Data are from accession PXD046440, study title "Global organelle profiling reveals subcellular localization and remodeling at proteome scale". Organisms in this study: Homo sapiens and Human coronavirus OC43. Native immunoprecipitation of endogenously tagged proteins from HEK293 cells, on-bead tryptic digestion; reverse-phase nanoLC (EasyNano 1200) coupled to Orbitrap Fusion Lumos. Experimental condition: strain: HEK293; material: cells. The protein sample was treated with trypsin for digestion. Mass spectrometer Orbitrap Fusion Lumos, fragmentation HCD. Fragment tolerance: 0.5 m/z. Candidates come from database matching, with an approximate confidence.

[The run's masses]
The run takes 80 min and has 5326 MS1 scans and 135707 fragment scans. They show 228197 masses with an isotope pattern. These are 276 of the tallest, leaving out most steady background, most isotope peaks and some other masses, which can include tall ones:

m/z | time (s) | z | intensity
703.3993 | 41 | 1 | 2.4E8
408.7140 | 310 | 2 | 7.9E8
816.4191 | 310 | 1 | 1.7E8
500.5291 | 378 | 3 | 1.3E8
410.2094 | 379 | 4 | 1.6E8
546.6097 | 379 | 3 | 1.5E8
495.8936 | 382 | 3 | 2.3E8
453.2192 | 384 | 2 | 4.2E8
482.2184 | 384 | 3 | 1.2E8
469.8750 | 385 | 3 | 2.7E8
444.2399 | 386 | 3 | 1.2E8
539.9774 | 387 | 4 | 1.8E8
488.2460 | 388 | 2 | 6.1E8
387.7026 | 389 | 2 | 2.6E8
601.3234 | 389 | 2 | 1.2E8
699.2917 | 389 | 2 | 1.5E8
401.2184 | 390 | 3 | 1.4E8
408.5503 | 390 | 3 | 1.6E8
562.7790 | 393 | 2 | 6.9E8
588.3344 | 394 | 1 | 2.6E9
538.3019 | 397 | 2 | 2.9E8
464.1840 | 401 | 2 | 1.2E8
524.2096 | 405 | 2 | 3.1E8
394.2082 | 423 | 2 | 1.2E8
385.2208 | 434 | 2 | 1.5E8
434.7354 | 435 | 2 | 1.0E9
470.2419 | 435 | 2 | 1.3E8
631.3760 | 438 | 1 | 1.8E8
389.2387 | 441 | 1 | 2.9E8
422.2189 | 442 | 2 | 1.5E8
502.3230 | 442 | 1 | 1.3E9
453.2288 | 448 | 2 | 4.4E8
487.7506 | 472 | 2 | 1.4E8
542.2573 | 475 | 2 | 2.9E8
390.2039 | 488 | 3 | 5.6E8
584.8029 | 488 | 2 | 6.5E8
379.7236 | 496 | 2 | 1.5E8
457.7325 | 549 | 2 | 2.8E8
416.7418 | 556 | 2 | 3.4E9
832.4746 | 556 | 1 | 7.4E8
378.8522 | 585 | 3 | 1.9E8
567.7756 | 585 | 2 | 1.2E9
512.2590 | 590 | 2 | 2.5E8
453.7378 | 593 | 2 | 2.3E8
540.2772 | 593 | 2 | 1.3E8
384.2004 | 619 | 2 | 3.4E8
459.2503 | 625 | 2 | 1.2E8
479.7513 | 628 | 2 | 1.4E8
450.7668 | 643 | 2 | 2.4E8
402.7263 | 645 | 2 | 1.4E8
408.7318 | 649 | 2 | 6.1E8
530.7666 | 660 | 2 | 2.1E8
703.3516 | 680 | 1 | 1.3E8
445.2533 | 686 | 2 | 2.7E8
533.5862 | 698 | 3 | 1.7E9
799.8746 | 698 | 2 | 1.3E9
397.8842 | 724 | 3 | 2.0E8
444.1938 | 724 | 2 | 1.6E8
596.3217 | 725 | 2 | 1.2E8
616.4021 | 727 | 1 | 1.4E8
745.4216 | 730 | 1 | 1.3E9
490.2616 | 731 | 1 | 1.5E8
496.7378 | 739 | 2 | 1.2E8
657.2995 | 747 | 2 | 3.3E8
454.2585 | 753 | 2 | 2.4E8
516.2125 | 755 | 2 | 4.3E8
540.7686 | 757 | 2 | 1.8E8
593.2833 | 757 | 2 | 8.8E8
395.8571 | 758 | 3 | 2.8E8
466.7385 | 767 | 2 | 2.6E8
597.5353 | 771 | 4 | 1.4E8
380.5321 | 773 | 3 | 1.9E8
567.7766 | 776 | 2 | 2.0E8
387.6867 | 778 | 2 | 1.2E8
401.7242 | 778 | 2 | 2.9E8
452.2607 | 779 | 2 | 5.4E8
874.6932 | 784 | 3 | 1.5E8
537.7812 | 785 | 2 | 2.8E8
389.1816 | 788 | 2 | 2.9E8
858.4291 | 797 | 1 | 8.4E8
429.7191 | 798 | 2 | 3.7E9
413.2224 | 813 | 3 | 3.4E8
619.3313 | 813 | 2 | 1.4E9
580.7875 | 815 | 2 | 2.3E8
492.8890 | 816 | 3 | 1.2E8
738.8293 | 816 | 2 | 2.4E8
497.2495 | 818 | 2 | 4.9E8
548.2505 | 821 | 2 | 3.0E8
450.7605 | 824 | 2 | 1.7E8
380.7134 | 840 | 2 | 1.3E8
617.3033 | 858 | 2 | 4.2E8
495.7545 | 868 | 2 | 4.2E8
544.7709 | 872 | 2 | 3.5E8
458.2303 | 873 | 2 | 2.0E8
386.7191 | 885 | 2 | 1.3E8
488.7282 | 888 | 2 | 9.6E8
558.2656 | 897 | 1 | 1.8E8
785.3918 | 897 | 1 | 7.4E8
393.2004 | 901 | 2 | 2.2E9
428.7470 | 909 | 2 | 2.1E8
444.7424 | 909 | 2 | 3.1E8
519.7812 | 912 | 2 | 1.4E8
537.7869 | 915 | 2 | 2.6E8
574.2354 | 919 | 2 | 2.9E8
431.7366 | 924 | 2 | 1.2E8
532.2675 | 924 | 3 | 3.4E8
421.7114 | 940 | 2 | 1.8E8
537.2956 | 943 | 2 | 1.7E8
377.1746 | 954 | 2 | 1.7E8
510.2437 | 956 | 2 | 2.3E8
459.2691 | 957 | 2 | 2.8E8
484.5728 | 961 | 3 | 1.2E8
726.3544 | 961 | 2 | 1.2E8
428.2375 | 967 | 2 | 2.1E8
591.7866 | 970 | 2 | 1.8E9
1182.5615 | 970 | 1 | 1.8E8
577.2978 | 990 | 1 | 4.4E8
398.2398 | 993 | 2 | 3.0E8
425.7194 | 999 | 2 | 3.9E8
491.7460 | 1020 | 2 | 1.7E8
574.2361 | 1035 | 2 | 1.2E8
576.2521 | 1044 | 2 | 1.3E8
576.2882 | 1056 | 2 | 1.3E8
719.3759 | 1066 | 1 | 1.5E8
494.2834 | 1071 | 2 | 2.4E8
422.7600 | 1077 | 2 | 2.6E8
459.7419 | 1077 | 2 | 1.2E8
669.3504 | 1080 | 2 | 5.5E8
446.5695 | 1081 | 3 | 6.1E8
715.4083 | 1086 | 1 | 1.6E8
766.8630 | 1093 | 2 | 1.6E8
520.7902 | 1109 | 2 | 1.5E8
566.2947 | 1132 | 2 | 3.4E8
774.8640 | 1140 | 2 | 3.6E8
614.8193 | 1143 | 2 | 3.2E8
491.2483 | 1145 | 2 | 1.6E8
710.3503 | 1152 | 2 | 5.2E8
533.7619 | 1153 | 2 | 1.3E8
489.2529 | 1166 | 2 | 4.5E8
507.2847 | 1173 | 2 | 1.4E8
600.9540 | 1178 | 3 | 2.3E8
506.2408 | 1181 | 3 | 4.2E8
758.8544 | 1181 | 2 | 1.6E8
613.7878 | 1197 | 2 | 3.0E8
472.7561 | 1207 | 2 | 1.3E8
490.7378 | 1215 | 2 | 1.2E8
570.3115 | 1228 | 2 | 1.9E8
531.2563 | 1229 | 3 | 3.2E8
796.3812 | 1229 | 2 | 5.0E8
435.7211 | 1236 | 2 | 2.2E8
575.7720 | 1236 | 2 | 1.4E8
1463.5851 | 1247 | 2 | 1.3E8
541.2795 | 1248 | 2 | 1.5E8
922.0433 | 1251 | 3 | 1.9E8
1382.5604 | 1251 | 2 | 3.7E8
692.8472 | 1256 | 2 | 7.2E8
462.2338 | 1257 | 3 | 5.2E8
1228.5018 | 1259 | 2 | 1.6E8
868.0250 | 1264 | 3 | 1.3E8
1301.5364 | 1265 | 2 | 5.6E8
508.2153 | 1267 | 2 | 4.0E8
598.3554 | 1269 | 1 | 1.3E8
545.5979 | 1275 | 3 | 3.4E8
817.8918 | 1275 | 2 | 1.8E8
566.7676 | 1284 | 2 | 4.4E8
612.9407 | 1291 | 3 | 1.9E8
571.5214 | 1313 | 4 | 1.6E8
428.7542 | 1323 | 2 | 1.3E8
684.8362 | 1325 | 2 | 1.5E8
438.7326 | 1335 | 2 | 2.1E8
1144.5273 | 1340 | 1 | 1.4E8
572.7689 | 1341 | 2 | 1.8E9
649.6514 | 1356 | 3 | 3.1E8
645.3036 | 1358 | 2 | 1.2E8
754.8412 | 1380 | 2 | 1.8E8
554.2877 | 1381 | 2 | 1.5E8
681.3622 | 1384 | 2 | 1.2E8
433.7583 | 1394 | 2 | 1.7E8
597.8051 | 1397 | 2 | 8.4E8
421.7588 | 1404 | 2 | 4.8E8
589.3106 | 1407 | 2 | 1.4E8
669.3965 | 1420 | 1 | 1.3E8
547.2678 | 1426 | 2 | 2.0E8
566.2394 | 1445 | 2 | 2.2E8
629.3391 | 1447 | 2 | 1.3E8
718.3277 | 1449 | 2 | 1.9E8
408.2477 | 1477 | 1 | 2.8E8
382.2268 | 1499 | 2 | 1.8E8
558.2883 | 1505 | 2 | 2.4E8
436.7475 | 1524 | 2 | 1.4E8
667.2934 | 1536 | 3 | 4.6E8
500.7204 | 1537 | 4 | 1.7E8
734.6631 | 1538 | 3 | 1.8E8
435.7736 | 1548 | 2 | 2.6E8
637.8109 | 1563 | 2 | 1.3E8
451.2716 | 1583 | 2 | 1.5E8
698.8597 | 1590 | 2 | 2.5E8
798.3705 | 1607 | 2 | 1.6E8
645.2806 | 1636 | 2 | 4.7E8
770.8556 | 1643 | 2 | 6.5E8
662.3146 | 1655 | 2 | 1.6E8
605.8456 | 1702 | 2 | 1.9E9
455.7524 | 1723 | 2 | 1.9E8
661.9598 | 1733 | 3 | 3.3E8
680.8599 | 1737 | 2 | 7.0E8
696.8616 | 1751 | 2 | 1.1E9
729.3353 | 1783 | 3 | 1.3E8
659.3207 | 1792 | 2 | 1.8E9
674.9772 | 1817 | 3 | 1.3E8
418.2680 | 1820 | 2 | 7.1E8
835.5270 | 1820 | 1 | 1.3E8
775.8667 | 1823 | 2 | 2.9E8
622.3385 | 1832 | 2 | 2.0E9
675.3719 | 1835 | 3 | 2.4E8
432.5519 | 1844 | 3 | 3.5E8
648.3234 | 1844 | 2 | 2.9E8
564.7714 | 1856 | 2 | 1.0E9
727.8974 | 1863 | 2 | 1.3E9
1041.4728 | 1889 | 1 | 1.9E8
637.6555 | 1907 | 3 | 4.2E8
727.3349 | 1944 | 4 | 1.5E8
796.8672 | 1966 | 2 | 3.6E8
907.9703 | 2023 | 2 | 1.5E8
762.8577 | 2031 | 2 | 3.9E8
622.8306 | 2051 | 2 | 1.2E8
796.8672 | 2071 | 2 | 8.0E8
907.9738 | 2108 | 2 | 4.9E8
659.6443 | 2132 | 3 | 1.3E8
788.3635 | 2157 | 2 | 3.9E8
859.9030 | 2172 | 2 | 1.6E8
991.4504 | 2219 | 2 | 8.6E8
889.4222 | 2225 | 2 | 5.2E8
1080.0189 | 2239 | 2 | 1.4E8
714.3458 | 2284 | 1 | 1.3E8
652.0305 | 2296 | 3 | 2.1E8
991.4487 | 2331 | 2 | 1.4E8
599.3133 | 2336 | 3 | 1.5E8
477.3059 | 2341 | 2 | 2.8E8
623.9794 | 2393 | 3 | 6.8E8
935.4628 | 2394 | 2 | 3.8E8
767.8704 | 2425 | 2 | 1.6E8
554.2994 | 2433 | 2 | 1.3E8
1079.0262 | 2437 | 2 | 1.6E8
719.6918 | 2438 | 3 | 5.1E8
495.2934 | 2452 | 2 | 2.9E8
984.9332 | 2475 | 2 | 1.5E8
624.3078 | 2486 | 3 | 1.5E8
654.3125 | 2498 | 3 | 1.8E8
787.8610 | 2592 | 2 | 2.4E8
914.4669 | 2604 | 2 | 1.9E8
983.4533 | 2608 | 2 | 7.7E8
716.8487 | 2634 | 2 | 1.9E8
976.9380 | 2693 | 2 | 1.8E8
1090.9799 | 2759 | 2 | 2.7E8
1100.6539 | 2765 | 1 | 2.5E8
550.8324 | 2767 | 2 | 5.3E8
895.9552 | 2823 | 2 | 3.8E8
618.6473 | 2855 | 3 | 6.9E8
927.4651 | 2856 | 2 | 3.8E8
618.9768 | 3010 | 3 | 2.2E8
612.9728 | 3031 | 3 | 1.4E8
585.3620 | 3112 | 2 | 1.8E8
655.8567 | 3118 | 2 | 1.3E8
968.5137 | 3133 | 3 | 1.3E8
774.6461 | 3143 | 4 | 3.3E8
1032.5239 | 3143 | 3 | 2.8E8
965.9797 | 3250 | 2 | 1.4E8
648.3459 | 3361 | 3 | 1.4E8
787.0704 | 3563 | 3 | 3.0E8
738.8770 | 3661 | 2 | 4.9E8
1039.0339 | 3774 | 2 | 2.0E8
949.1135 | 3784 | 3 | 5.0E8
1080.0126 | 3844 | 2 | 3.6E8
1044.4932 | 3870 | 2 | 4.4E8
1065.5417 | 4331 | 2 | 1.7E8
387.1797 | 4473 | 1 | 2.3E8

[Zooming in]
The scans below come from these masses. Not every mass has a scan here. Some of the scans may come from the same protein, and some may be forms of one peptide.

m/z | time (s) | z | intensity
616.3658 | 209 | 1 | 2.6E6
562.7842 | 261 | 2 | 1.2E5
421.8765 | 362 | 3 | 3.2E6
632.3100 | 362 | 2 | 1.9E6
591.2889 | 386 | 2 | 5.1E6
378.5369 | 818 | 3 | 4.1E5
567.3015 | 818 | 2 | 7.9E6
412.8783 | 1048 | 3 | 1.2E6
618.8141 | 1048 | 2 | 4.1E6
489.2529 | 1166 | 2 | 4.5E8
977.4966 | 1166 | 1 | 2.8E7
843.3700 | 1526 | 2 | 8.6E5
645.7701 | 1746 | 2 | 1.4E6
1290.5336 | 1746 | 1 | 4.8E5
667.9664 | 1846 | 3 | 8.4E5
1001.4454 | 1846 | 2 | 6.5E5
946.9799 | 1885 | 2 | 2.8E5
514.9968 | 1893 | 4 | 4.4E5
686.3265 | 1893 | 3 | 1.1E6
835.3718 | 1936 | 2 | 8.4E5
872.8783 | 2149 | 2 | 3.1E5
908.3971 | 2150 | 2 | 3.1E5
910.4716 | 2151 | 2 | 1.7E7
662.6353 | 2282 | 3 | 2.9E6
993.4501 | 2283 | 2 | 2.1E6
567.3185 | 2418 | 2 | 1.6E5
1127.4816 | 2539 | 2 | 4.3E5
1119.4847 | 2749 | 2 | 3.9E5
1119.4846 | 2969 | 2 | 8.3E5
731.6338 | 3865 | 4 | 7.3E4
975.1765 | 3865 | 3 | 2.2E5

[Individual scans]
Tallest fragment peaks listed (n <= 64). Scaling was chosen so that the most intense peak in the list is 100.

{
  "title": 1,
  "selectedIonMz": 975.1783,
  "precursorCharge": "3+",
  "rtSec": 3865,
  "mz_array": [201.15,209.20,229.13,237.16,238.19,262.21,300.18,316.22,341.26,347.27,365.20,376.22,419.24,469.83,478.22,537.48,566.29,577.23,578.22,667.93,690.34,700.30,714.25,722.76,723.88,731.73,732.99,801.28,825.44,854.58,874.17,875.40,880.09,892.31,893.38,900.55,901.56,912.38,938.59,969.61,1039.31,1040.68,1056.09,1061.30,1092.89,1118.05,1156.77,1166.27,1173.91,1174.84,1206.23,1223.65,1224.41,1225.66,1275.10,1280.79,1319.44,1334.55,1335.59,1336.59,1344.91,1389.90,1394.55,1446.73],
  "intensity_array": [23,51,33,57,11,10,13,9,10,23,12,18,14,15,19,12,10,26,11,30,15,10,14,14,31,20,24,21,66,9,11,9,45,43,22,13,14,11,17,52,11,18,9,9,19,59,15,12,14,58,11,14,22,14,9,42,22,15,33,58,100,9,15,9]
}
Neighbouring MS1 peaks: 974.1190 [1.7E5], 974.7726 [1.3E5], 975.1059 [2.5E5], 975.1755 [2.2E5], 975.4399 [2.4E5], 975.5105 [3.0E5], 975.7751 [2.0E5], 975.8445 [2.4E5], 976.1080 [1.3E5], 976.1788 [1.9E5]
Interpreted peaks:
262.21  y2
376.22  y3
537.48  y9++
732.99  y12++
854.58  y14++
912.38  y15++
1173.91  y20++
1223.65  y21++
237.16  b2
365.20  b3
478.22  b4
577.23  b5
690.34  b6
1275.10  b22++
723.88  y12-H2O++
209.20  a2
578.22  b5 iso1
Sequence: HVQLVLGQLIDENYLDRLAEEVNDK, secure, 99%
Source protein: E3 UFM1-protein ligase 1 (UFL1, O94874)

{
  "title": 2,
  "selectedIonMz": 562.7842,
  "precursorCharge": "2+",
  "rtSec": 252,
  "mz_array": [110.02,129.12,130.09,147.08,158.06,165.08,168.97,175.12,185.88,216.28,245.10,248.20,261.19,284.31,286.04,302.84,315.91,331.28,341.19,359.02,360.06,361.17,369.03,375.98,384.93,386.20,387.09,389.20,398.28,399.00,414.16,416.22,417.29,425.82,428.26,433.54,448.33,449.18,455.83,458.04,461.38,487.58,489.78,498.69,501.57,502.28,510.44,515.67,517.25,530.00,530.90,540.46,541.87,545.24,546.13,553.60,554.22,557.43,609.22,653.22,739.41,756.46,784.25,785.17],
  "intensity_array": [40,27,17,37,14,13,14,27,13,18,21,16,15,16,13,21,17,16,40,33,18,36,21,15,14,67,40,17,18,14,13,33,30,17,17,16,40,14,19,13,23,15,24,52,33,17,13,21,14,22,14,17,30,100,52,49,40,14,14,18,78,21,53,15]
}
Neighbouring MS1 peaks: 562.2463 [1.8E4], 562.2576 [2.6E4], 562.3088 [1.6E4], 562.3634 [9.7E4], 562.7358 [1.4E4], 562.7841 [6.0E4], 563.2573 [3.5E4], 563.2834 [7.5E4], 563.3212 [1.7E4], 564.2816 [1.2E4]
Interpreted peaks:
147.08  y1
341.19  y3
739.41  y7
386.20  b4
784.25  b8
129.12  a1 or y1-H2O
553.60  parent-H2O++
110.02  H immonium
785.17  b8 iso1
Sequence: RGGDPGLMHGK, secure, 99%
Source protein: Retinol dehydrogenase 14 (RDH14, Q9HBH5)

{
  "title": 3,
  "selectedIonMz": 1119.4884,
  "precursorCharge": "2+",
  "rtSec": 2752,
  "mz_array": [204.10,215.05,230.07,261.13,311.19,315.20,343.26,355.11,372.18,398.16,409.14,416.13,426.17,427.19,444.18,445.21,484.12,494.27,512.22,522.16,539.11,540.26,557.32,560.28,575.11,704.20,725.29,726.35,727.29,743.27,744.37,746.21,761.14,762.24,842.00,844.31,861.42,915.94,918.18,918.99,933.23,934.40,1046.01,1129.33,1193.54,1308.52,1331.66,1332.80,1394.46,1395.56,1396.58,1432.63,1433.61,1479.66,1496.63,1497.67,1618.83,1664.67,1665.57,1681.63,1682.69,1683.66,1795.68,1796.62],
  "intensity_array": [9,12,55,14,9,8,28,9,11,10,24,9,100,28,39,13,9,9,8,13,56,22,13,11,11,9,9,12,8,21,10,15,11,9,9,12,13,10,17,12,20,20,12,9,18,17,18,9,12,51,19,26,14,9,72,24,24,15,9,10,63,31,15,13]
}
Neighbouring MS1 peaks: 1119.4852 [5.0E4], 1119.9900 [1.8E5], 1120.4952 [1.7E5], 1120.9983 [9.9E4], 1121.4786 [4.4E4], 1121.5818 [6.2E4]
Interpreted peaks:
261.13  y2
575.11  y4
704.20  y5
761.14  y6
933.23  y8
1394.46  y12
1681.63  y14
230.07  b2
343.26  b3
444.18  b4
557.32  b5
743.27  b6
844.31  b7
372.18  y3-NH3
1664.67  y14-NH3
426.17  b4-H2O
539.11  b5-H2O
725.29  b6-H2O
726.35  b6-NH3
315.20  a3
416.13  a4
445.21  b4 iso1
744.37  b6 iso1
1665.57  y14-NH3 iso1
Sequence: DNLTLWTSDMQGDGEE(cam)QNK, uncertain, 55%; alternatively DNLTLWTSDMQGDGE(cam)EQNK, outside chance, 5%; alternatively DNLTLWTSDMQGDGEEQNK(cam), outside chance, 5%; alternatively something else, outside chance, 35%
Source protein: 14-3-3 protein epsilon (YWHAE, P62258), if the peptide is right

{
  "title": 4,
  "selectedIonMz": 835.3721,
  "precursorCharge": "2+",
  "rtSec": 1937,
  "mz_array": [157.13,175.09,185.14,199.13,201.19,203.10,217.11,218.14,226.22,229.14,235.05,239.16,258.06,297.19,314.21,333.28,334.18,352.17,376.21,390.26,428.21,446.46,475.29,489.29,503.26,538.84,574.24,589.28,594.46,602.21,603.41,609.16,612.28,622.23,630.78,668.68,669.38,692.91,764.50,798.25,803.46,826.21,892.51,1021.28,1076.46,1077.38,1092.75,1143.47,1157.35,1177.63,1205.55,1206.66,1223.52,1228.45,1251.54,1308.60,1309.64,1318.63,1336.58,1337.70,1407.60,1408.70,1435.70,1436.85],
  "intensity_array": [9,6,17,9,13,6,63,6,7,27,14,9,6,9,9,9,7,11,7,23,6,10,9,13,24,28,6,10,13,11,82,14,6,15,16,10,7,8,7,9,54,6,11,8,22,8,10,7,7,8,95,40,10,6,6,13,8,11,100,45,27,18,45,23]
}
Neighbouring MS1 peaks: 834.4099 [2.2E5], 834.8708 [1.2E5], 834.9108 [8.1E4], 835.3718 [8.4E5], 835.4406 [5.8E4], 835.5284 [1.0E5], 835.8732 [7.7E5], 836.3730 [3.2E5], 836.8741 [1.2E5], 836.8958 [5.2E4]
Interpreted peaks:
235.05  y2
334.18  y3
1157.35  y9
1228.45  y10
185.14  b2
314.21  b3
1076.46  b9
538.84  b9++
1205.55  b10
603.41  b10++
1336.58  b11
1435.70  b12
217.11  y2-H2O
297.19  b3-NH3
1318.63  b11-H2O
157.13  a2
1308.60  a11
1077.38  b9 iso1
1206.66  b10 iso1
1337.70  b11 iso1
1436.85  b12 iso1
Sequence: LAEQAERYDEMVES, secure, 99%
Source protein: 14-3-3 protein epsilon (YWHAE, P62258)

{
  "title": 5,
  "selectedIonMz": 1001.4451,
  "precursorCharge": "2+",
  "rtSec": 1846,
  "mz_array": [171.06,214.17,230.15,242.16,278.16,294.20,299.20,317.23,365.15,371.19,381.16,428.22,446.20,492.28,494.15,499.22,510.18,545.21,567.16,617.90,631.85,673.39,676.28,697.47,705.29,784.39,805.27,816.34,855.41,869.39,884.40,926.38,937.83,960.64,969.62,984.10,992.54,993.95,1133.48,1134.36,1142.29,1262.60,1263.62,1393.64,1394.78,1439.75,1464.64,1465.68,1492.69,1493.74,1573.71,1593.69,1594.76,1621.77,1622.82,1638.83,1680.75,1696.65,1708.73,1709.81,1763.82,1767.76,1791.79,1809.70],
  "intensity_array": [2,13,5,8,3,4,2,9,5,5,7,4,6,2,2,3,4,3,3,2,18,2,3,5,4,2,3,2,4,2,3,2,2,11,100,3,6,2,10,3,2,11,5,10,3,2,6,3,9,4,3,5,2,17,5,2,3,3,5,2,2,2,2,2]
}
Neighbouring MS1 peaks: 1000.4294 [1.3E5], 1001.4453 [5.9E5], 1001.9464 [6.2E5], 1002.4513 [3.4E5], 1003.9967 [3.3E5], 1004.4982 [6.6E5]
Interpreted peaks:
294.20  y2
381.16  y3
510.18  y4
869.39  y7
171.06  b1
242.16  b2
371.19  b3
499.22  b4
855.41  b7
1133.48  b9
1262.60  b10
631.85  b10++
1393.64  b11
1492.69  b12
1621.77  b13
1708.73  b14
492.28  y4-H2O
214.17  a2
1464.64  a12
1593.69  a13
1680.75  a14
992.54  parent-H2O++
1134.36  b9 iso1
1263.62  b10 iso1
1394.78  b11 iso1
1493.74  b12 iso1
1622.82  b13 iso1
1709.81  b14 iso1
Sequence: (cam)-LAEQAERYDEMVESM(ox)K, probable, 90%
Source protein: 14-3-3 protein epsilon (YWHAE, P62258)

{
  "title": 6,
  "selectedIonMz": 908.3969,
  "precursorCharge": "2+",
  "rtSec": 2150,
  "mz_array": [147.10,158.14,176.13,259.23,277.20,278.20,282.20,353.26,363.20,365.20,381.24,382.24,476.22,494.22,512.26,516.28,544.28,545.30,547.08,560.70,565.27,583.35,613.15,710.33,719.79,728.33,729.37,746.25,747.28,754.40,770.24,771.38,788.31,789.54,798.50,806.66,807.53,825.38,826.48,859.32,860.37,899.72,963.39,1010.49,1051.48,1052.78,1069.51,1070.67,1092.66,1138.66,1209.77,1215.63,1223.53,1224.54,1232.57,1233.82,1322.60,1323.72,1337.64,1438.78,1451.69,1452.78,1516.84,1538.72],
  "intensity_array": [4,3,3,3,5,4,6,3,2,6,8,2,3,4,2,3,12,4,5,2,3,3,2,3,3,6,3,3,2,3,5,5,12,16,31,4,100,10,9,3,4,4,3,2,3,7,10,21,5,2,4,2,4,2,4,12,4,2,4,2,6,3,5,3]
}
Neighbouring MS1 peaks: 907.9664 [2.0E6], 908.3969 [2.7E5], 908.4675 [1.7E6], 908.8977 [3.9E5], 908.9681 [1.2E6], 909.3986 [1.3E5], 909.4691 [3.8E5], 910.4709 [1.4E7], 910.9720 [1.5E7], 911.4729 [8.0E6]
Interpreted peaks:
147.10  y1
365.20  y3
494.22  y4
963.39  b8
1092.66  b9
1223.53  b10
1322.60  b11
1451.69  b12
1538.72  b13
512.26  b5-NH3
1224.54  b10 iso1
1323.72  b11 iso1
1452.78  b12 iso1
Sequence: AEQAERYDEMVESMK, probable, 90%
Source protein: 14-3-3 protein epsilon (YWHAE, P62258)

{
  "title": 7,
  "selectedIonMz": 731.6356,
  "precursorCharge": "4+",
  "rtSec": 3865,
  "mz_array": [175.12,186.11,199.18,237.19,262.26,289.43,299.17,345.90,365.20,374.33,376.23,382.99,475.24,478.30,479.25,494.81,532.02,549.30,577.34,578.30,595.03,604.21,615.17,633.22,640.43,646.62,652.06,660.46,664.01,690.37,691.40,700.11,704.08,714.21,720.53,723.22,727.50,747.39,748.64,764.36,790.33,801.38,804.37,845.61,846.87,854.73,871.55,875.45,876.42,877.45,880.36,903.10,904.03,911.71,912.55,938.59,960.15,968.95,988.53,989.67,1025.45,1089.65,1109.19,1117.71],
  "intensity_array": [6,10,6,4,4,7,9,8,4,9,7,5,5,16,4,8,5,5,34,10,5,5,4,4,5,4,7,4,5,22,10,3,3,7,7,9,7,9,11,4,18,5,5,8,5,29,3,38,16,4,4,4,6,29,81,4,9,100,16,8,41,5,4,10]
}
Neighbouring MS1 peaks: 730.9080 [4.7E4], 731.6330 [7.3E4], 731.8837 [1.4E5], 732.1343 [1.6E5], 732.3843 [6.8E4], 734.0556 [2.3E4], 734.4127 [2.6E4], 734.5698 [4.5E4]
Same neutral mass as scan 1, in a different charge state and at about the same time. Shared peaks include that scan's b2, b3, b4, b5, b6, y3 and y14++.
Interpreted peaks:
376.23  y3
475.24  y4
604.21  y5
804.37  y7
790.33  y13++
854.73  y14++
911.71  y15++
968.95  y16++
1025.45  y17++
1117.71  y19++
237.19  b2
365.20  b3
478.30  b4
577.34  b5
690.37  b6
345.90  b6++
747.39  b7
374.33  b7++
875.45  b8
988.53  b9
494.81  b9++
549.30  a5
479.25  b4 iso1
578.30  b5 iso1
691.40  b6 iso1
876.42  b8 iso1
989.67  b9 iso1
Sequence: HVQLVLGQLIDENYLDRLAEEVNDK, secure, 99%
Source protein: E3 UFM1-protein ligase 1 (UFL1, O94874)

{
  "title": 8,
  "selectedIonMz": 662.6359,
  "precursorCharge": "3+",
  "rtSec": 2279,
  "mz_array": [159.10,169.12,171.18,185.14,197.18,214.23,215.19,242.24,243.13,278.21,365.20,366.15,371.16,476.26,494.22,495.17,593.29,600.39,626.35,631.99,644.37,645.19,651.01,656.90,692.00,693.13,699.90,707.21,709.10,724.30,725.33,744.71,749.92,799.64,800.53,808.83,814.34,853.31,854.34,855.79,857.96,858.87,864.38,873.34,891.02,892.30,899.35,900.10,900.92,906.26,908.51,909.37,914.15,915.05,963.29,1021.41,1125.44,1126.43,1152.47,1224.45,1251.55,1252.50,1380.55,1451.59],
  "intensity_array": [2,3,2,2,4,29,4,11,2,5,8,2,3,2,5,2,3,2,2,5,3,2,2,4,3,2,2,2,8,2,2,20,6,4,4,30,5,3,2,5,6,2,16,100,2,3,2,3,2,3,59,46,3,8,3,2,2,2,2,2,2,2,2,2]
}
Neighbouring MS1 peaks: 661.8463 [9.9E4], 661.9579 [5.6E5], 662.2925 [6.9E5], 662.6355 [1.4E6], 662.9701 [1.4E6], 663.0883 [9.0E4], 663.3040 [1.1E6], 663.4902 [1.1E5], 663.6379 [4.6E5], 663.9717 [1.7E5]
Relative to scan 5, this peptide measures about 15.99 Da lighter. Shared peaks include that scan's b1, b2, b3 and b10++. Shifted by that mass: that scan's y2 to 278.21, y3 to 365.20, y4 to 494.22, y7 to 853.31.
Interpreted peaks:
278.21  y2
365.20  y3
494.22  y4
593.29  y5
724.30  y6
853.31  y7
644.37  y10++
709.10  y11++
744.71  y12++
808.83  y13++
873.34  y14++
908.51  y15++
171.18  b1
242.24  b2
371.16  b3
631.99  b10++
699.90  y11-H2O++
214.23  a2
366.15  y3 iso1
495.17  y4 iso1
854.34  y7 iso1
Sequence: (cam)-LAEQAERYDEMVESMK, probable, 85%; alternatively something else, outside chance, 15%
Source protein: 14-3-3 protein epsilon (YWHAE, P62258)

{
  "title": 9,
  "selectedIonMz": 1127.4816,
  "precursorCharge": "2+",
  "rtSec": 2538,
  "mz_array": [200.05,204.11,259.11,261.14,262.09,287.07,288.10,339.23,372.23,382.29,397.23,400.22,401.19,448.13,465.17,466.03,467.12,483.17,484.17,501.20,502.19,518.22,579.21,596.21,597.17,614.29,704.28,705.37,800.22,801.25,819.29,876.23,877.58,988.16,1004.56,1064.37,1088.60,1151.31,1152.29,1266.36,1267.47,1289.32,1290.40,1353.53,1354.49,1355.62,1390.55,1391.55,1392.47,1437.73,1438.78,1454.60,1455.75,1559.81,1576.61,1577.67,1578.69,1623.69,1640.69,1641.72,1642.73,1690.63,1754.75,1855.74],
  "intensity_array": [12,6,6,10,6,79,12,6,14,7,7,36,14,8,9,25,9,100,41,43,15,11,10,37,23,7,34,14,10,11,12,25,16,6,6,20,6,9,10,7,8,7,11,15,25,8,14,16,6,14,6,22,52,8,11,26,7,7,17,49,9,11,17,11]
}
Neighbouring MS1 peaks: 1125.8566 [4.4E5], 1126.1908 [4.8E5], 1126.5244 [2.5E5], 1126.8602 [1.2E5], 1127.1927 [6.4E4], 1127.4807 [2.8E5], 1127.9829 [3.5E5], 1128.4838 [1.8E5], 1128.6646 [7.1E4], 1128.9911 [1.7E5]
Interpreted peaks:
261.14  y2
518.22  y4
704.28  y6
819.29  y7
876.23  y8
1004.56  y9
1151.31  y10
1266.36  y11
1353.53  y12
1454.60  y13
1640.69  y14
877.58  y15++
287.07  b2
400.22  b3
501.20  b4
614.29  b5
801.25  y7-H2O
1623.69  y14-NH3
382.29  b3-H2O
483.17  b4-H2O
596.21  b5-H2O
259.11  a2
372.23  a3 or y3-NH3
401.19  b3 iso1
484.17  b4-H2O iso1
502.19  b4 iso1
705.37  y6 iso1
Sequence: (cam)-DNLTLWTSDM(ox)QGDGEEQNK, favoured, 70%; alternatively something else, outside chance, 30%
Source protein: 14-3-3 protein epsilon (YWHAE, P62258), if the peptide is right

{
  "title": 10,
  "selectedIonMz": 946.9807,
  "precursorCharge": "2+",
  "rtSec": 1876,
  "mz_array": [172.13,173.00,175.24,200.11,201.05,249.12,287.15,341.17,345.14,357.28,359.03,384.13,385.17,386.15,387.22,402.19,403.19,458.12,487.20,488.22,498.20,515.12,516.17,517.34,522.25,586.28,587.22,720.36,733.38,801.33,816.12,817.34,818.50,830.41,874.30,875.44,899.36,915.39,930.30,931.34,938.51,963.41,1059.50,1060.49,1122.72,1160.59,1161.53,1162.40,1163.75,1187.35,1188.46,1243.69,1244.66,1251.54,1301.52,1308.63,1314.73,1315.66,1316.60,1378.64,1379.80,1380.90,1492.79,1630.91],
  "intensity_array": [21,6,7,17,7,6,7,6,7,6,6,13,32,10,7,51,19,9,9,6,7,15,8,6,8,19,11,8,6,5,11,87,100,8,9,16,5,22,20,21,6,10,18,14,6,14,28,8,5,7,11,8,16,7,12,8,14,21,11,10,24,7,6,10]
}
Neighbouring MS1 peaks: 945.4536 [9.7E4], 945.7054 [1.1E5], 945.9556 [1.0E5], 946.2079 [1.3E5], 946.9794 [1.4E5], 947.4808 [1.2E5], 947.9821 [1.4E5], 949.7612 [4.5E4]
Interpreted peaks:
175.24  y1
385.17  y3
522.25  y4
720.36  y6
817.34  y7
930.30  y8
1059.50  y9
1160.59  y10
1378.64  y12
200.11  b2
287.15  b3
402.19  b4
515.12  b5
586.28  b6
733.38  b7
963.41  b9
384.13  b4-H2O
498.20  b5-NH3
816.12  b8-H2O
172.13  a2
487.20  a5
386.15  y3 iso1
403.19  b4 iso1
1060.49  y9 iso1
Sequence: (cam)-AASDIAM(ox)TELPPTHPIR, favoured, 70%; alternatively something else, outside chance, 30%
Source protein: 14-3-3 protein epsilon (YWHAE, P62258), if the peptide is right

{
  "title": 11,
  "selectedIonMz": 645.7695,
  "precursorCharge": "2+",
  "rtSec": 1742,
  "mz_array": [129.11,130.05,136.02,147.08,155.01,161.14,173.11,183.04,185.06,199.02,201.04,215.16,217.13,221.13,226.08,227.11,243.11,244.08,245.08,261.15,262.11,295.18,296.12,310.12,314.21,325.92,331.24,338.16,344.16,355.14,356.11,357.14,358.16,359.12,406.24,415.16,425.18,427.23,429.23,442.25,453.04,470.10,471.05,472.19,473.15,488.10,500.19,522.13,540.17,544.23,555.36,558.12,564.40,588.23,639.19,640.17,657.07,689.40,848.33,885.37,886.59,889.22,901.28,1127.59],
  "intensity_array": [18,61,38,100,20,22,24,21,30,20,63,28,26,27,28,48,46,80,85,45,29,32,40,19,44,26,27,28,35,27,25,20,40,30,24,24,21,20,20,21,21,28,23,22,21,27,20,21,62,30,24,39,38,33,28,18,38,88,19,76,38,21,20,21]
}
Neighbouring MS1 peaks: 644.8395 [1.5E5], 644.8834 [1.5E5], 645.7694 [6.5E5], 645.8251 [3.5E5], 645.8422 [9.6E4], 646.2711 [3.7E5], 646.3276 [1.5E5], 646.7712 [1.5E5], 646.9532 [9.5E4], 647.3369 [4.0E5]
Interpreted peaks:
147.08  y1
261.15  y2
848.33  y7
201.04  b2
314.21  b3
558.12  b5
901.28  b8
129.11  y1-H2O
243.11  y2-H2O
488.10  y4-NH3
183.04  b2-H2O
296.12  b3-H2O
425.18  b4-H2O
540.17  b5-H2O
639.19  b6-H2O
173.11  a2
415.16  a4
Sequence: EALQ(deam)DVEDENQ, secure, 98%
Source protein: 14-3-3 protein epsilon (YWHAE, P62258)

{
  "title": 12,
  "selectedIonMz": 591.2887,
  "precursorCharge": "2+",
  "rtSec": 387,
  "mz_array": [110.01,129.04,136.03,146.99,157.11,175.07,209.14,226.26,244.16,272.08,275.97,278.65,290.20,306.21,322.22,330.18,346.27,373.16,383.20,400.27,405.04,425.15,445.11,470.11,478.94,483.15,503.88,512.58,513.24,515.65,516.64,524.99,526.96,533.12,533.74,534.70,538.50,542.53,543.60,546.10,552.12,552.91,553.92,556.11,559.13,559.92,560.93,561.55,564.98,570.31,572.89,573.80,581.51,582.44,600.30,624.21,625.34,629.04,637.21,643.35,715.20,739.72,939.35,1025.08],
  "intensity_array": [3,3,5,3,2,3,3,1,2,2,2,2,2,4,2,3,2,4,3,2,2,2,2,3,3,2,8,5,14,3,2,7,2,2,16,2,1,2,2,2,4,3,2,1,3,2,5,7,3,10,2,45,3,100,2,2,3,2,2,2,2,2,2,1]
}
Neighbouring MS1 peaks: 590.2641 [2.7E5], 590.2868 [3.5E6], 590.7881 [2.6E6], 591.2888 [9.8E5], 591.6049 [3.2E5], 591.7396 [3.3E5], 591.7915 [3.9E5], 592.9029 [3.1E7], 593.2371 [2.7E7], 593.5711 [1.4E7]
Interpreted peaks: no ion series assigned
Sequence: not identified

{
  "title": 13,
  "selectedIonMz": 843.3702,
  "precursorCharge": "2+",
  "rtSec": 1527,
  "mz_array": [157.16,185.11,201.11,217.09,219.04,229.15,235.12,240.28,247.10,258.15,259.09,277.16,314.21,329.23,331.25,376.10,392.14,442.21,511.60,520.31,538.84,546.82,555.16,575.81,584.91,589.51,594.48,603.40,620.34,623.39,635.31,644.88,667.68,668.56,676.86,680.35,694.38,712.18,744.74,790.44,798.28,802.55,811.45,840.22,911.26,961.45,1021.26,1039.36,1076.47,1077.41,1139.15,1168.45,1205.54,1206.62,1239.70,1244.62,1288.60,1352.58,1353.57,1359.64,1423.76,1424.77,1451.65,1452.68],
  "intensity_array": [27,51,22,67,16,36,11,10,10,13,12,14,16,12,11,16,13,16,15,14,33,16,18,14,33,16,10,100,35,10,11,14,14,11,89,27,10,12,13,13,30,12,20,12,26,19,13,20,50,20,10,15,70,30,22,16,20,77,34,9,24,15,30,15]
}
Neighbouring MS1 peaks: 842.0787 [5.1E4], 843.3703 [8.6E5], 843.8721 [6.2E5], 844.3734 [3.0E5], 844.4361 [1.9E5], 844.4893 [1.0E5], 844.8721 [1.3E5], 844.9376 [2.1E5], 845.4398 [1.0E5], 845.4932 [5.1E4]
Against scan 4, the neutral mass is about 16.00 Da heavier. Recurring here: scan 4's b2, b3, b9, b9++, b10, b10++ and y2. Shifted by that mass: scan 4's b11 to 1352.58, b12 to 1451.65, y10 to 1244.62.
Interpreted peaks:
235.12  y2
1244.62  y10
185.11  b2
314.21  b3
442.21  b4
798.28  b7
961.45  b8
1076.47  b9
538.84  b9++
1205.54  b10
603.40  b10++
1352.58  b11
676.86  b11++
1451.65  b12
217.09  y2-H2O
157.16  a2
1077.41  b9 iso1
1206.62  b10 iso1
1353.57  b11 iso1
1452.68  b12 iso1
Sequence: LAEQAERYDEM(ox)VES, secure, 99%
Source protein: 14-3-3 protein epsilon (YWHAE, P62258)

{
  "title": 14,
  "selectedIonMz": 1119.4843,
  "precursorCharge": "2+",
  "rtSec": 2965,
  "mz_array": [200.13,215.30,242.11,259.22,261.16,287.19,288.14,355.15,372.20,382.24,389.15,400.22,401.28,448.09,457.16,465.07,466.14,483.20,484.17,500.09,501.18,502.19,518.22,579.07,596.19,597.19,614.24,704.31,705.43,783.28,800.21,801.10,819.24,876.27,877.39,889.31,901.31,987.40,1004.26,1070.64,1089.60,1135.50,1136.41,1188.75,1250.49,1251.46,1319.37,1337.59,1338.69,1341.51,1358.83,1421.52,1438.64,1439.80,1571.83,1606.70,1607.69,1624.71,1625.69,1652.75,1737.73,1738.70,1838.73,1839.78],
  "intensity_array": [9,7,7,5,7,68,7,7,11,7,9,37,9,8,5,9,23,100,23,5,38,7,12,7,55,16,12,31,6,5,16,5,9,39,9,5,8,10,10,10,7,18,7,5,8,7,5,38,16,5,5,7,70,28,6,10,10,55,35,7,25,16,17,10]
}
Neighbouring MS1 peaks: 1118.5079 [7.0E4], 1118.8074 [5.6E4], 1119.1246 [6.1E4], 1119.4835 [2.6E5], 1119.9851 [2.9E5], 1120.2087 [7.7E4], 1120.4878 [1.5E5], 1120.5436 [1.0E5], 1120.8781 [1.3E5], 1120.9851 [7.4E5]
Interpreted peaks:
261.16  y2
389.15  y3
518.22  y4
704.31  y6
819.24  y7
876.27  y8
1004.26  y9
1135.50  y10
1250.49  y11
1337.59  y12
1438.64  y13
1624.71  y14
1737.73  y15
1838.73  y16
287.19  b2
400.22  b3
501.18  b4
614.24  b5
800.21  b6
901.31  b7
500.09  y4-H2O
987.40  y9-NH3
1319.37  y12-H2O
1421.52  y13-NH3
1606.70  y14-H2O
1607.69  y14-NH3
382.24  b3-H2O
483.20  b4-H2O
596.19  b5-H2O
783.28  b6-NH3
259.22  a2
372.20  a3 or y3-NH3
401.28  b3 iso1
502.19  b4 iso1
705.43  y6 iso1
801.10  b6 iso1
877.39  y8 iso1
1136.41  y10 iso1
1251.46  y11 iso1
1338.69  y12 iso1
1439.80  y13 iso1
1625.69  y14 iso1
1738.70  y15 iso1
1839.78  y16 iso1
Sequence: (cam)-DNLTLWTSDMQGDGEEQNK, favoured, 70%; alternatively something else, outside chance, 30%
Source protein: 14-3-3 protein epsilon (YWHAE, P62258), if the peptide is right

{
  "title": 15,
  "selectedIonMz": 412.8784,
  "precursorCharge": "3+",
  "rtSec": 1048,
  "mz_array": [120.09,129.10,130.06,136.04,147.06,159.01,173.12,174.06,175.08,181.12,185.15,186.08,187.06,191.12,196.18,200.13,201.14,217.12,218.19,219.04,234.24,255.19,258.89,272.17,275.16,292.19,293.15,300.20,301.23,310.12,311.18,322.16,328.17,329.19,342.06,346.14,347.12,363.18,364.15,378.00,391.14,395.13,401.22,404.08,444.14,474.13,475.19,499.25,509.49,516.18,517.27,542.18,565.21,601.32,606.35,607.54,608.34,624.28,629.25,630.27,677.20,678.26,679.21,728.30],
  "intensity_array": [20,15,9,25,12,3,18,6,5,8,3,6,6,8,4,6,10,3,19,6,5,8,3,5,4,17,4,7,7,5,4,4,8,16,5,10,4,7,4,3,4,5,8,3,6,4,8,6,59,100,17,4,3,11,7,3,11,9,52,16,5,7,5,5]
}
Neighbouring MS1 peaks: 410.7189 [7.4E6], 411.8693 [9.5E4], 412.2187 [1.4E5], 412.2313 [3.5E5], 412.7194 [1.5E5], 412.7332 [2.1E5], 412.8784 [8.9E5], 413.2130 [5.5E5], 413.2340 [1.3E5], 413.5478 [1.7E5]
Interpreted peaks:
147.06  y1
218.19  y2
346.14  y3
608.34  y5
272.17  b2
401.22  b3
516.18  b4
629.25  b5
728.30  b6
129.10  y1-H2O
200.13  y2-H2O
328.17  y3-H2O
329.19  y3-NH3
201.14  y2-NH3 or b3++
255.19  y4++ or b2-NH3
136.04  Y immonium
517.27  b4 iso1
630.27  b5 iso1
Sequence: DREDLVYQAK, secure, 99%
Source protein: 14-3-3 protein epsilon (YWHAE, P62258)

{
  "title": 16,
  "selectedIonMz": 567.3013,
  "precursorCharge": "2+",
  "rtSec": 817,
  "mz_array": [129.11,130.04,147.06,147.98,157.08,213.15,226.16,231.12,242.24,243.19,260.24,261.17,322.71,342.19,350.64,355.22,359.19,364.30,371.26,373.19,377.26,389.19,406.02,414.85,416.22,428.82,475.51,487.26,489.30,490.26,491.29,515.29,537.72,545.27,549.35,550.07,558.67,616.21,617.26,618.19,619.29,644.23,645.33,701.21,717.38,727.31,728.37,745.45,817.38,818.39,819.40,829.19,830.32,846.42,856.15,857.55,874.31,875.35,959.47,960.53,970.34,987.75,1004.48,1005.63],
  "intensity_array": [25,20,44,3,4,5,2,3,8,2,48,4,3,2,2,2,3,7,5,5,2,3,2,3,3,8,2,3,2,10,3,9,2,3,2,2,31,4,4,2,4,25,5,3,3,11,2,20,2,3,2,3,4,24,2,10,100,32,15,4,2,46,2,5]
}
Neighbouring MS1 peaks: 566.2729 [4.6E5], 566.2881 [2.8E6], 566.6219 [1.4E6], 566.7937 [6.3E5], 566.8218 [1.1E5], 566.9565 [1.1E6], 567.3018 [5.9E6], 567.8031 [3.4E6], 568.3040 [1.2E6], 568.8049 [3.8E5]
Interpreted peaks:
147.06  y1
260.24  y2
389.19  y3
490.26  y4
619.29  y5
489.30  y8++
416.22  b3
515.29  b4
644.23  b5
745.45  b6
874.31  b7
987.75  b8
242.24  y2-H2O
371.26  y3-H2O
727.31  b6-H2O
857.55  b7-NH3
970.34  b8-NH3
487.26  a4
717.38  a6
846.42  a7
129.11  a1 or y1-H2O
959.47  y8-H2O or a8
558.67  parent-H2O++
491.29  y4 iso1
645.33  b5 iso1
875.35  b7 iso1
Sequence: RQMVETELK, secure, 99%
Source protein: 14-3-3 protein epsilon (YWHAE, P62258)

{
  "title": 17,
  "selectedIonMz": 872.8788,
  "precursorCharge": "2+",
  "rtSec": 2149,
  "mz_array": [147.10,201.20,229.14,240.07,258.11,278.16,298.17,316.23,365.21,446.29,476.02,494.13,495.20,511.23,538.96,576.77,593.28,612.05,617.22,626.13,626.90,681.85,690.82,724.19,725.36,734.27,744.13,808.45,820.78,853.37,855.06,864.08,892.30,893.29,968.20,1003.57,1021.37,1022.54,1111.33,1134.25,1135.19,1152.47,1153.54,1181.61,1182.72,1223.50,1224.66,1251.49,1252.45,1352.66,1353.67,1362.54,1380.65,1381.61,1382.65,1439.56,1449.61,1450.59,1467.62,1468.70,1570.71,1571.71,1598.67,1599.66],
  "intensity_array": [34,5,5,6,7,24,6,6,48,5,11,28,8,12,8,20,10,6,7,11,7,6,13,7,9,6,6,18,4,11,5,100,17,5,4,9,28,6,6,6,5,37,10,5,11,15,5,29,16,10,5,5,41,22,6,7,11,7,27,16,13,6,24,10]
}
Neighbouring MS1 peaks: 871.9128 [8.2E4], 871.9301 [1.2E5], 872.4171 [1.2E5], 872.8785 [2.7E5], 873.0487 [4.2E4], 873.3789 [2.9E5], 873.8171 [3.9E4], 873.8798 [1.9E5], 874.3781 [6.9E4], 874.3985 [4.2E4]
Relative to scan 6, the neutral mass is about 71.04 Da lighter. The two peak together, so the shorter may have broken off the longer in the ion source. Recurring here: scan 6's y1, y3 and y4. Moved by the same mass: scan 6's b8 to 892.30 (b7 here), b9 to 1021.37 (b8 here), b10 to 1152.47 (b9 here), b11 to 1251.49 (b10 here), b12 to 1380.65 (b11 here).
Interpreted peaks:
147.10  y1
278.16  y2
365.21  y3
494.13  y4
593.28  y5
724.19  y6
853.37  y7
808.45  y13++
258.11  b2
892.30  b7
1021.37  b8
511.23  b8++
1152.47  b9
576.77  b9++
1251.49  b10
1380.65  b11
690.82  b11++
1467.62  b12
734.27  b12++
1598.67  b13
240.07  b2-H2O
1362.54  b11-H2O
1449.61  b12-H2O
1223.50  a10
1439.56  a12
864.08  parent-H2O++
495.20  y4 iso1
893.29  b7 iso1
1022.54  b8 iso1
1153.54  b9 iso1
1252.45  b10 iso1
1381.61  b11 iso1
1468.70  b12 iso1
1599.66  b13 iso1
Sequence: EQAERYDEMVESMK, secure, 99%
Source protein: 14-3-3 protein epsilon (YWHAE, P62258)

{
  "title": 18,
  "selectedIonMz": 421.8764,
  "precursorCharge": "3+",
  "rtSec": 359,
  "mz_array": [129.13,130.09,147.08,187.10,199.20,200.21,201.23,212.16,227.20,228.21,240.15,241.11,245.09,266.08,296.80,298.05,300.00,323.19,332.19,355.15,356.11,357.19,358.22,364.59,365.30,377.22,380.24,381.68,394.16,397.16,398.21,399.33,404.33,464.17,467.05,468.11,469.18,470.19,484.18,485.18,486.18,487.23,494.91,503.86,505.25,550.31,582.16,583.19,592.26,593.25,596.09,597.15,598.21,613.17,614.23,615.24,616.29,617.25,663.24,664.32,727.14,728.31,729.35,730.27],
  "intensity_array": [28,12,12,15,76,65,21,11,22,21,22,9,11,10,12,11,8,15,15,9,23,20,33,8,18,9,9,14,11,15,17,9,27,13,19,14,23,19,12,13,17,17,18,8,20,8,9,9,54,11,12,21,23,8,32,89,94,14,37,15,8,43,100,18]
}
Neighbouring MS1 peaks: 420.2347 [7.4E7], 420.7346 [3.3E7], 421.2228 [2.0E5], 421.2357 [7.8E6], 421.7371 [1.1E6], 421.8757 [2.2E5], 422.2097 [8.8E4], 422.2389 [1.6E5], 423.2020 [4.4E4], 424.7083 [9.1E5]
Interpreted peaks:
147.08  y1
404.33  y3
505.25  y4
592.26  y5
296.80  y5++
663.24  y6
332.19  y6++
381.68  y7++
503.86  y9++
380.24  b7++
593.25  y5 iso1
664.32  y6 iso1
Sequence: EQEDVASTTRK, secure, 99%
Source protein: E3 UFM1-protein ligase 1 (UFL1, O94874)

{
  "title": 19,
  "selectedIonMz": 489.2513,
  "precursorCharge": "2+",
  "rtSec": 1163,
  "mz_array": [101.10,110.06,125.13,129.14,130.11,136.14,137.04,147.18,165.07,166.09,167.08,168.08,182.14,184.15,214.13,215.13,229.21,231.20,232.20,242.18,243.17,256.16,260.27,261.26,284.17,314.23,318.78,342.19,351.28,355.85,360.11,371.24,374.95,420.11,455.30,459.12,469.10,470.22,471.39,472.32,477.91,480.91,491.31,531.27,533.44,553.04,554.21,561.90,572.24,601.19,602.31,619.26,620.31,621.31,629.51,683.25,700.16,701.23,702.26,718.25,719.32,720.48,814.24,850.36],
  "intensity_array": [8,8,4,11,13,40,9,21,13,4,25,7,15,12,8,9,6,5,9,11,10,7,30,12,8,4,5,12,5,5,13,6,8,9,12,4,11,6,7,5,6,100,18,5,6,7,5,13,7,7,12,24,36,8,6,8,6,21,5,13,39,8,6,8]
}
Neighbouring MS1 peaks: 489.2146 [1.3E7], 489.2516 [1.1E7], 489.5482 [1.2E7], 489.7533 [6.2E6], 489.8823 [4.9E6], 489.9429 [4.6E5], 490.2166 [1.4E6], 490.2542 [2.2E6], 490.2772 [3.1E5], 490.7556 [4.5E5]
Against scan 16, this peptide measures about 156.10 Da lighter. Shared peaks include scan 16's y1, y2 and y5.
Interpreted peaks:
147.18  y1
260.27  y2
619.26  y5
129.14  y1-H2O
130.11  y1-NH3
371.24  y3-H2O
602.31  y5-NH3
342.19  b3-NH3
572.24  b5-NH3
814.24  b7-NH3
101.10  a1
232.20  a2
242.18  b2-H2O or y2-H2O
701.23  b6-NH3 or y6-NH3
718.25  b6 or y6
Sequence: QMVETELK, probable, 95%
Source protein: 14-3-3 protein epsilon (YWHAE, P62258)

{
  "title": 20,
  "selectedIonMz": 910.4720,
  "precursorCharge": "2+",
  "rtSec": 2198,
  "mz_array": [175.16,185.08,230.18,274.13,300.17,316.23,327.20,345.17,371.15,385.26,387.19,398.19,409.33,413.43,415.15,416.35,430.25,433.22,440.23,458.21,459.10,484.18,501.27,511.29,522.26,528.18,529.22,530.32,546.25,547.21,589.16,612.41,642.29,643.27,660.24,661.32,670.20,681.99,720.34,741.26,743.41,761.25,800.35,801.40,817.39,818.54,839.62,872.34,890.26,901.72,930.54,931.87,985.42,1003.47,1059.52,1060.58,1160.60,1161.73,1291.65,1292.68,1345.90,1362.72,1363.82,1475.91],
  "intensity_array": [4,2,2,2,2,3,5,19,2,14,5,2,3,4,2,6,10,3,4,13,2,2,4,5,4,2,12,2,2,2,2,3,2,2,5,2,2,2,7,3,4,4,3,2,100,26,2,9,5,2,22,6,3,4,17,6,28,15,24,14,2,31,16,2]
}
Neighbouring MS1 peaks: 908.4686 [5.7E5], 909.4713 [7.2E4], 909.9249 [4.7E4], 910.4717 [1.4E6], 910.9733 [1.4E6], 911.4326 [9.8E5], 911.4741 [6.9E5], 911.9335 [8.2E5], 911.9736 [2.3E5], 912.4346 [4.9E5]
Interpreted peaks:
175.16  y1
385.26  y3
522.26  y4
720.34  y6
817.39  y7
930.54  y8
1059.52  y9
1160.60  y10
1291.65  y11
1362.72  y12
681.99  y12++
1475.91  y13
230.18  b3
345.17  b4
458.21  b5
529.22  b6
660.24  b7
761.25  b8
890.26  b9
1003.47  b10
800.35  y7-NH3
327.20  b4-H2O
440.23  b5-H2O
511.29  b6-H2O
642.29  b7-H2O
743.41  b8-H2O
872.34  b9-H2O
985.42  b10-H2O
430.25  a5
501.27  a6
459.10  b5 iso1
661.32  b7 iso1
818.54  y7 iso1
1060.58  y9 iso1
1161.73  y10 iso1
1292.68  y11 iso1
1363.82  y12 iso1
Sequence: AASDIAMTELPPTHPIR, secure, 99%
Source protein: 14-3-3 protein epsilon (YWHAE, P62258)

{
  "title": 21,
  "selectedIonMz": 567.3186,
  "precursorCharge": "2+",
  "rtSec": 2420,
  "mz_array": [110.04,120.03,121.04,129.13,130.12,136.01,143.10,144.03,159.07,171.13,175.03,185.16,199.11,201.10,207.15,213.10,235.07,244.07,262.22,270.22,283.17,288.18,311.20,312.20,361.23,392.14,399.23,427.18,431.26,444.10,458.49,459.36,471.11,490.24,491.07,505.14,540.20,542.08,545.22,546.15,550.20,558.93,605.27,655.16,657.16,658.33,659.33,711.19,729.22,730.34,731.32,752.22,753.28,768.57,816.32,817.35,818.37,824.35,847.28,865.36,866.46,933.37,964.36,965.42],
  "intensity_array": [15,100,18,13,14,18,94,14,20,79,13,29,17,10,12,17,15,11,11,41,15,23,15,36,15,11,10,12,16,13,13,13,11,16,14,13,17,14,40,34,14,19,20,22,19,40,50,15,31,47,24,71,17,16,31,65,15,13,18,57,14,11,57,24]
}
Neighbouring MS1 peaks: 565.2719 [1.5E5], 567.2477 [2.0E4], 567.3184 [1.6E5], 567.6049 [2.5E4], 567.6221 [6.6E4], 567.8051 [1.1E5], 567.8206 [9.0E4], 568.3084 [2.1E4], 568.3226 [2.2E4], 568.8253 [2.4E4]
Interpreted peaks:
288.18  y3
444.10  y4
545.22  y5
658.33  y6
729.22  y7
816.32  y8
171.13  b2
427.18  y4-NH3
143.10  a2
120.03  F immonium
Sequence: GLFSAITRPTA, secure, 99%
Source protein: E3 UFM1-protein ligase 1 (UFL1, O94874)

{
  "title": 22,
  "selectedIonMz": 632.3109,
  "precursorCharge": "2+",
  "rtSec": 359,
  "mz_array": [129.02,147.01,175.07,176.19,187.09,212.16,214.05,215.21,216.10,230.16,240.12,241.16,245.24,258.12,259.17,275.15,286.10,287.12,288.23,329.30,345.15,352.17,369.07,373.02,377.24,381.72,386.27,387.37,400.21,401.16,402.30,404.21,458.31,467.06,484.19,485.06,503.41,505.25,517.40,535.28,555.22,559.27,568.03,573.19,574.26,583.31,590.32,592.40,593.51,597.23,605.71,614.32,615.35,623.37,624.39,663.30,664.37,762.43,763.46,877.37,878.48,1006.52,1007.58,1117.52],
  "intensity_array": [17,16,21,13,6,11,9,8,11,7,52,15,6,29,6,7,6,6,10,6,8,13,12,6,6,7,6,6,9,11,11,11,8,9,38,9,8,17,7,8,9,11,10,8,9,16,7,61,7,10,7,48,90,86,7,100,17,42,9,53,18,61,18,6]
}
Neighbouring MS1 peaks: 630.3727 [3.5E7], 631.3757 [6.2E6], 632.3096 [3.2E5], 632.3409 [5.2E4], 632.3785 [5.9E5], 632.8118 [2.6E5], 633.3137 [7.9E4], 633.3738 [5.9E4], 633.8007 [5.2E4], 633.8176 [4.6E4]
The same neutral mass as scan 18, at another charge and at about the same time. The peaks in common include scan 18's y1, y3, y4, y5, y6 and y7++.
Interpreted peaks:
147.01  y1
404.21  y3
505.25  y4
592.40  y5
663.30  y6
762.43  y7
381.72  y7++
877.37  y8
1006.52  y9
568.03  y10++
258.12  b2
129.02  y1-H2O
286.10  y2-NH3
386.27  y3-H2O
574.26  y5-H2O
240.12  b2-H2O
369.07  b3-H2O
484.19  b4-H2O
583.31  b5-H2O
230.16  a2
573.19  a5
623.37  parent-H2O++
593.51  y5 iso1
664.37  y6 iso1
763.46  y7 iso1
878.48  y8 iso1
1007.58  y9 iso1
Sequence: EQEDVASTTRK, secure, 99%
Source protein: E3 UFM1-protein ligase 1 (UFL1, O94874)

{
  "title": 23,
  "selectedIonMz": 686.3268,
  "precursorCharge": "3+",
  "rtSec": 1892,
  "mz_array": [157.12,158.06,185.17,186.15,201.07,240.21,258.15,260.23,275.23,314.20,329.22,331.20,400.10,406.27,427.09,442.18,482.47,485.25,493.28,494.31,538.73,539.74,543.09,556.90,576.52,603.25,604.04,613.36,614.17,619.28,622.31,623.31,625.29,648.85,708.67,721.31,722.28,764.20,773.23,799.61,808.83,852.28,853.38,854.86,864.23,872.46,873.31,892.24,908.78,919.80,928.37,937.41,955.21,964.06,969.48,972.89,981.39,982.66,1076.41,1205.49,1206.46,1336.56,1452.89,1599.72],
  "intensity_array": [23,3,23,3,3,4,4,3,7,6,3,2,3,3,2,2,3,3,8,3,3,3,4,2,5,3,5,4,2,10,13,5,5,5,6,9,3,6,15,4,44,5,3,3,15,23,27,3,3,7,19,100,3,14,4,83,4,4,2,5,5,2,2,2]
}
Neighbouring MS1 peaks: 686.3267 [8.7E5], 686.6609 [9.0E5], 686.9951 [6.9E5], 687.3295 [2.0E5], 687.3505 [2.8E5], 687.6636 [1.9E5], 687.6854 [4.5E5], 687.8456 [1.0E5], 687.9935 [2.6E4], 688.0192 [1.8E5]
Compared with scan 4, this peptide measures about 387.23 Da heavier. Recurring here: that scan's b2, b3, b9, b9++, b10, b10++ and b11. Shifted by that mass: scan 4's y2 to 622.31 (y5 here), y3 to 721.31 (y6 here).
Interpreted peaks:
275.23  y2
406.27  y3
493.28  y4
622.31  y5
721.31  y6
981.39  y8
773.23  y12++
808.83  y13++
872.46  y14++
937.41  y15++
972.89  y16++
185.17  b2
314.20  b3
442.18  b4
1076.41  b9
538.73  b9++
1205.49  b10
603.25  b10++
1336.56  b11
258.15  y2-NH3
864.23  y14-NH3++
157.12  a2
485.25  a5
619.28  y15-H2O+++ or y15-NH3+++
928.37  y15-NH3++ or y15-H2O++
494.31  y4 iso1
623.31  y5 iso1
722.28  y6 iso1
1206.46  b10 iso1
Sequence: LAEQAERYDEMVESMKK, secure, 99%
Source protein: 14-3-3 protein epsilon (YWHAE, P62258)

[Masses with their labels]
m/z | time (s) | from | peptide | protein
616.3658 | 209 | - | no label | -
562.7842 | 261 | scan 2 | RGGDPGLMHGK | RDH14
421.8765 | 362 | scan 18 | EQEDVASTTRK | UFL1
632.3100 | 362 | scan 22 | EQEDVASTTRK | UFL1
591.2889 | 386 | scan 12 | no label | -
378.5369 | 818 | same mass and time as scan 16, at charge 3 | RQMVETELK | YWHAE
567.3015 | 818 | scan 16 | RQMVETELK | YWHAE
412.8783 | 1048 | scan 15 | DREDLVYQAK | YWHAE
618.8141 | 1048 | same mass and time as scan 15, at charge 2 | DREDLVYQAK | YWHAE
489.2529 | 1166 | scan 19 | QMVETELK | YWHAE
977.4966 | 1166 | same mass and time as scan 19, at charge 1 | QMVETELK | YWHAE
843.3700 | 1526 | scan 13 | LAEQAERYDEM(ox)VES | YWHAE
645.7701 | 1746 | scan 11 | EALQ(deam)DVEDENQ | YWHAE
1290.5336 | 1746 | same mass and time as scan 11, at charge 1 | EALQ(deam)DVEDENQ | YWHAE
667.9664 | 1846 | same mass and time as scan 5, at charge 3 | (cam)-LAEQAERYDEMVESM(ox)K | YWHAE
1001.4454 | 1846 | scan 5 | (cam)-LAEQAERYDEMVESM(ox)K | YWHAE
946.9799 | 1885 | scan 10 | (cam)-AASDIAM(ox)TELPPTHPIR (uncertain) | YWHAE, if the peptide is right
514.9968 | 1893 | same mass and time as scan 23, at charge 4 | LAEQAERYDEMVESMKK | YWHAE
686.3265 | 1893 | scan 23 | LAEQAERYDEMVESMKK | YWHAE
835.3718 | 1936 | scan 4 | LAEQAERYDEMVES | YWHAE
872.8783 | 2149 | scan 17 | EQAERYDEMVESMK | YWHAE
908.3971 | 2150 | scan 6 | AEQAERYDEMVESMK | YWHAE
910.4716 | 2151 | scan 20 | AASDIAMTELPPTHPIR | YWHAE
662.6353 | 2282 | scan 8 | (cam)-LAEQAERYDEMVESMK | YWHAE
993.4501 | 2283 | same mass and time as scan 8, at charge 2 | (cam)-LAEQAERYDEMVESMK | YWHAE
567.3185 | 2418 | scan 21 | GLFSAITRPTA | UFL1
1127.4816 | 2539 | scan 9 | (cam)-DNLTLWTSDM(ox)QGDGEEQNK (uncertain) | YWHAE, if the peptide is right
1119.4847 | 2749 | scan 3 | DNLTLWTSDMQGDGEE(cam)QNK (uncertain) | YWHAE, if the peptide is right
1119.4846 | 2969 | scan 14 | (cam)-DNLTLWTSDMQGDGEEQNK (uncertain) | YWHAE, if the peptide is right
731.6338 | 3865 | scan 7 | HVQLVLGQLIDENYLDRLAEEVNDK | UFL1
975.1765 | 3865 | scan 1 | HVQLVLGQLIDENYLDRLAEEVNDK | UFL1

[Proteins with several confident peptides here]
- Scans 1, 7, 18, 21 and 22: 3 peptides of E3 UFM1-protein ligase 1 (UFL1, O94874). These scans cover residues 106-130, 192-202 and 760-770 of its 794 residues.
- Scans 4, 5, 6, 8, 11, 13, 15, 16, 17, 19, 20 and 23: 10 peptides of 14-3-3 protein epsilon (YWHAE, P62258). These scans cover residues 3-29, 86-94, 154-170 and 245-255 of its 255 residues. Scans 3, 9, 10 and 14 may belong here too.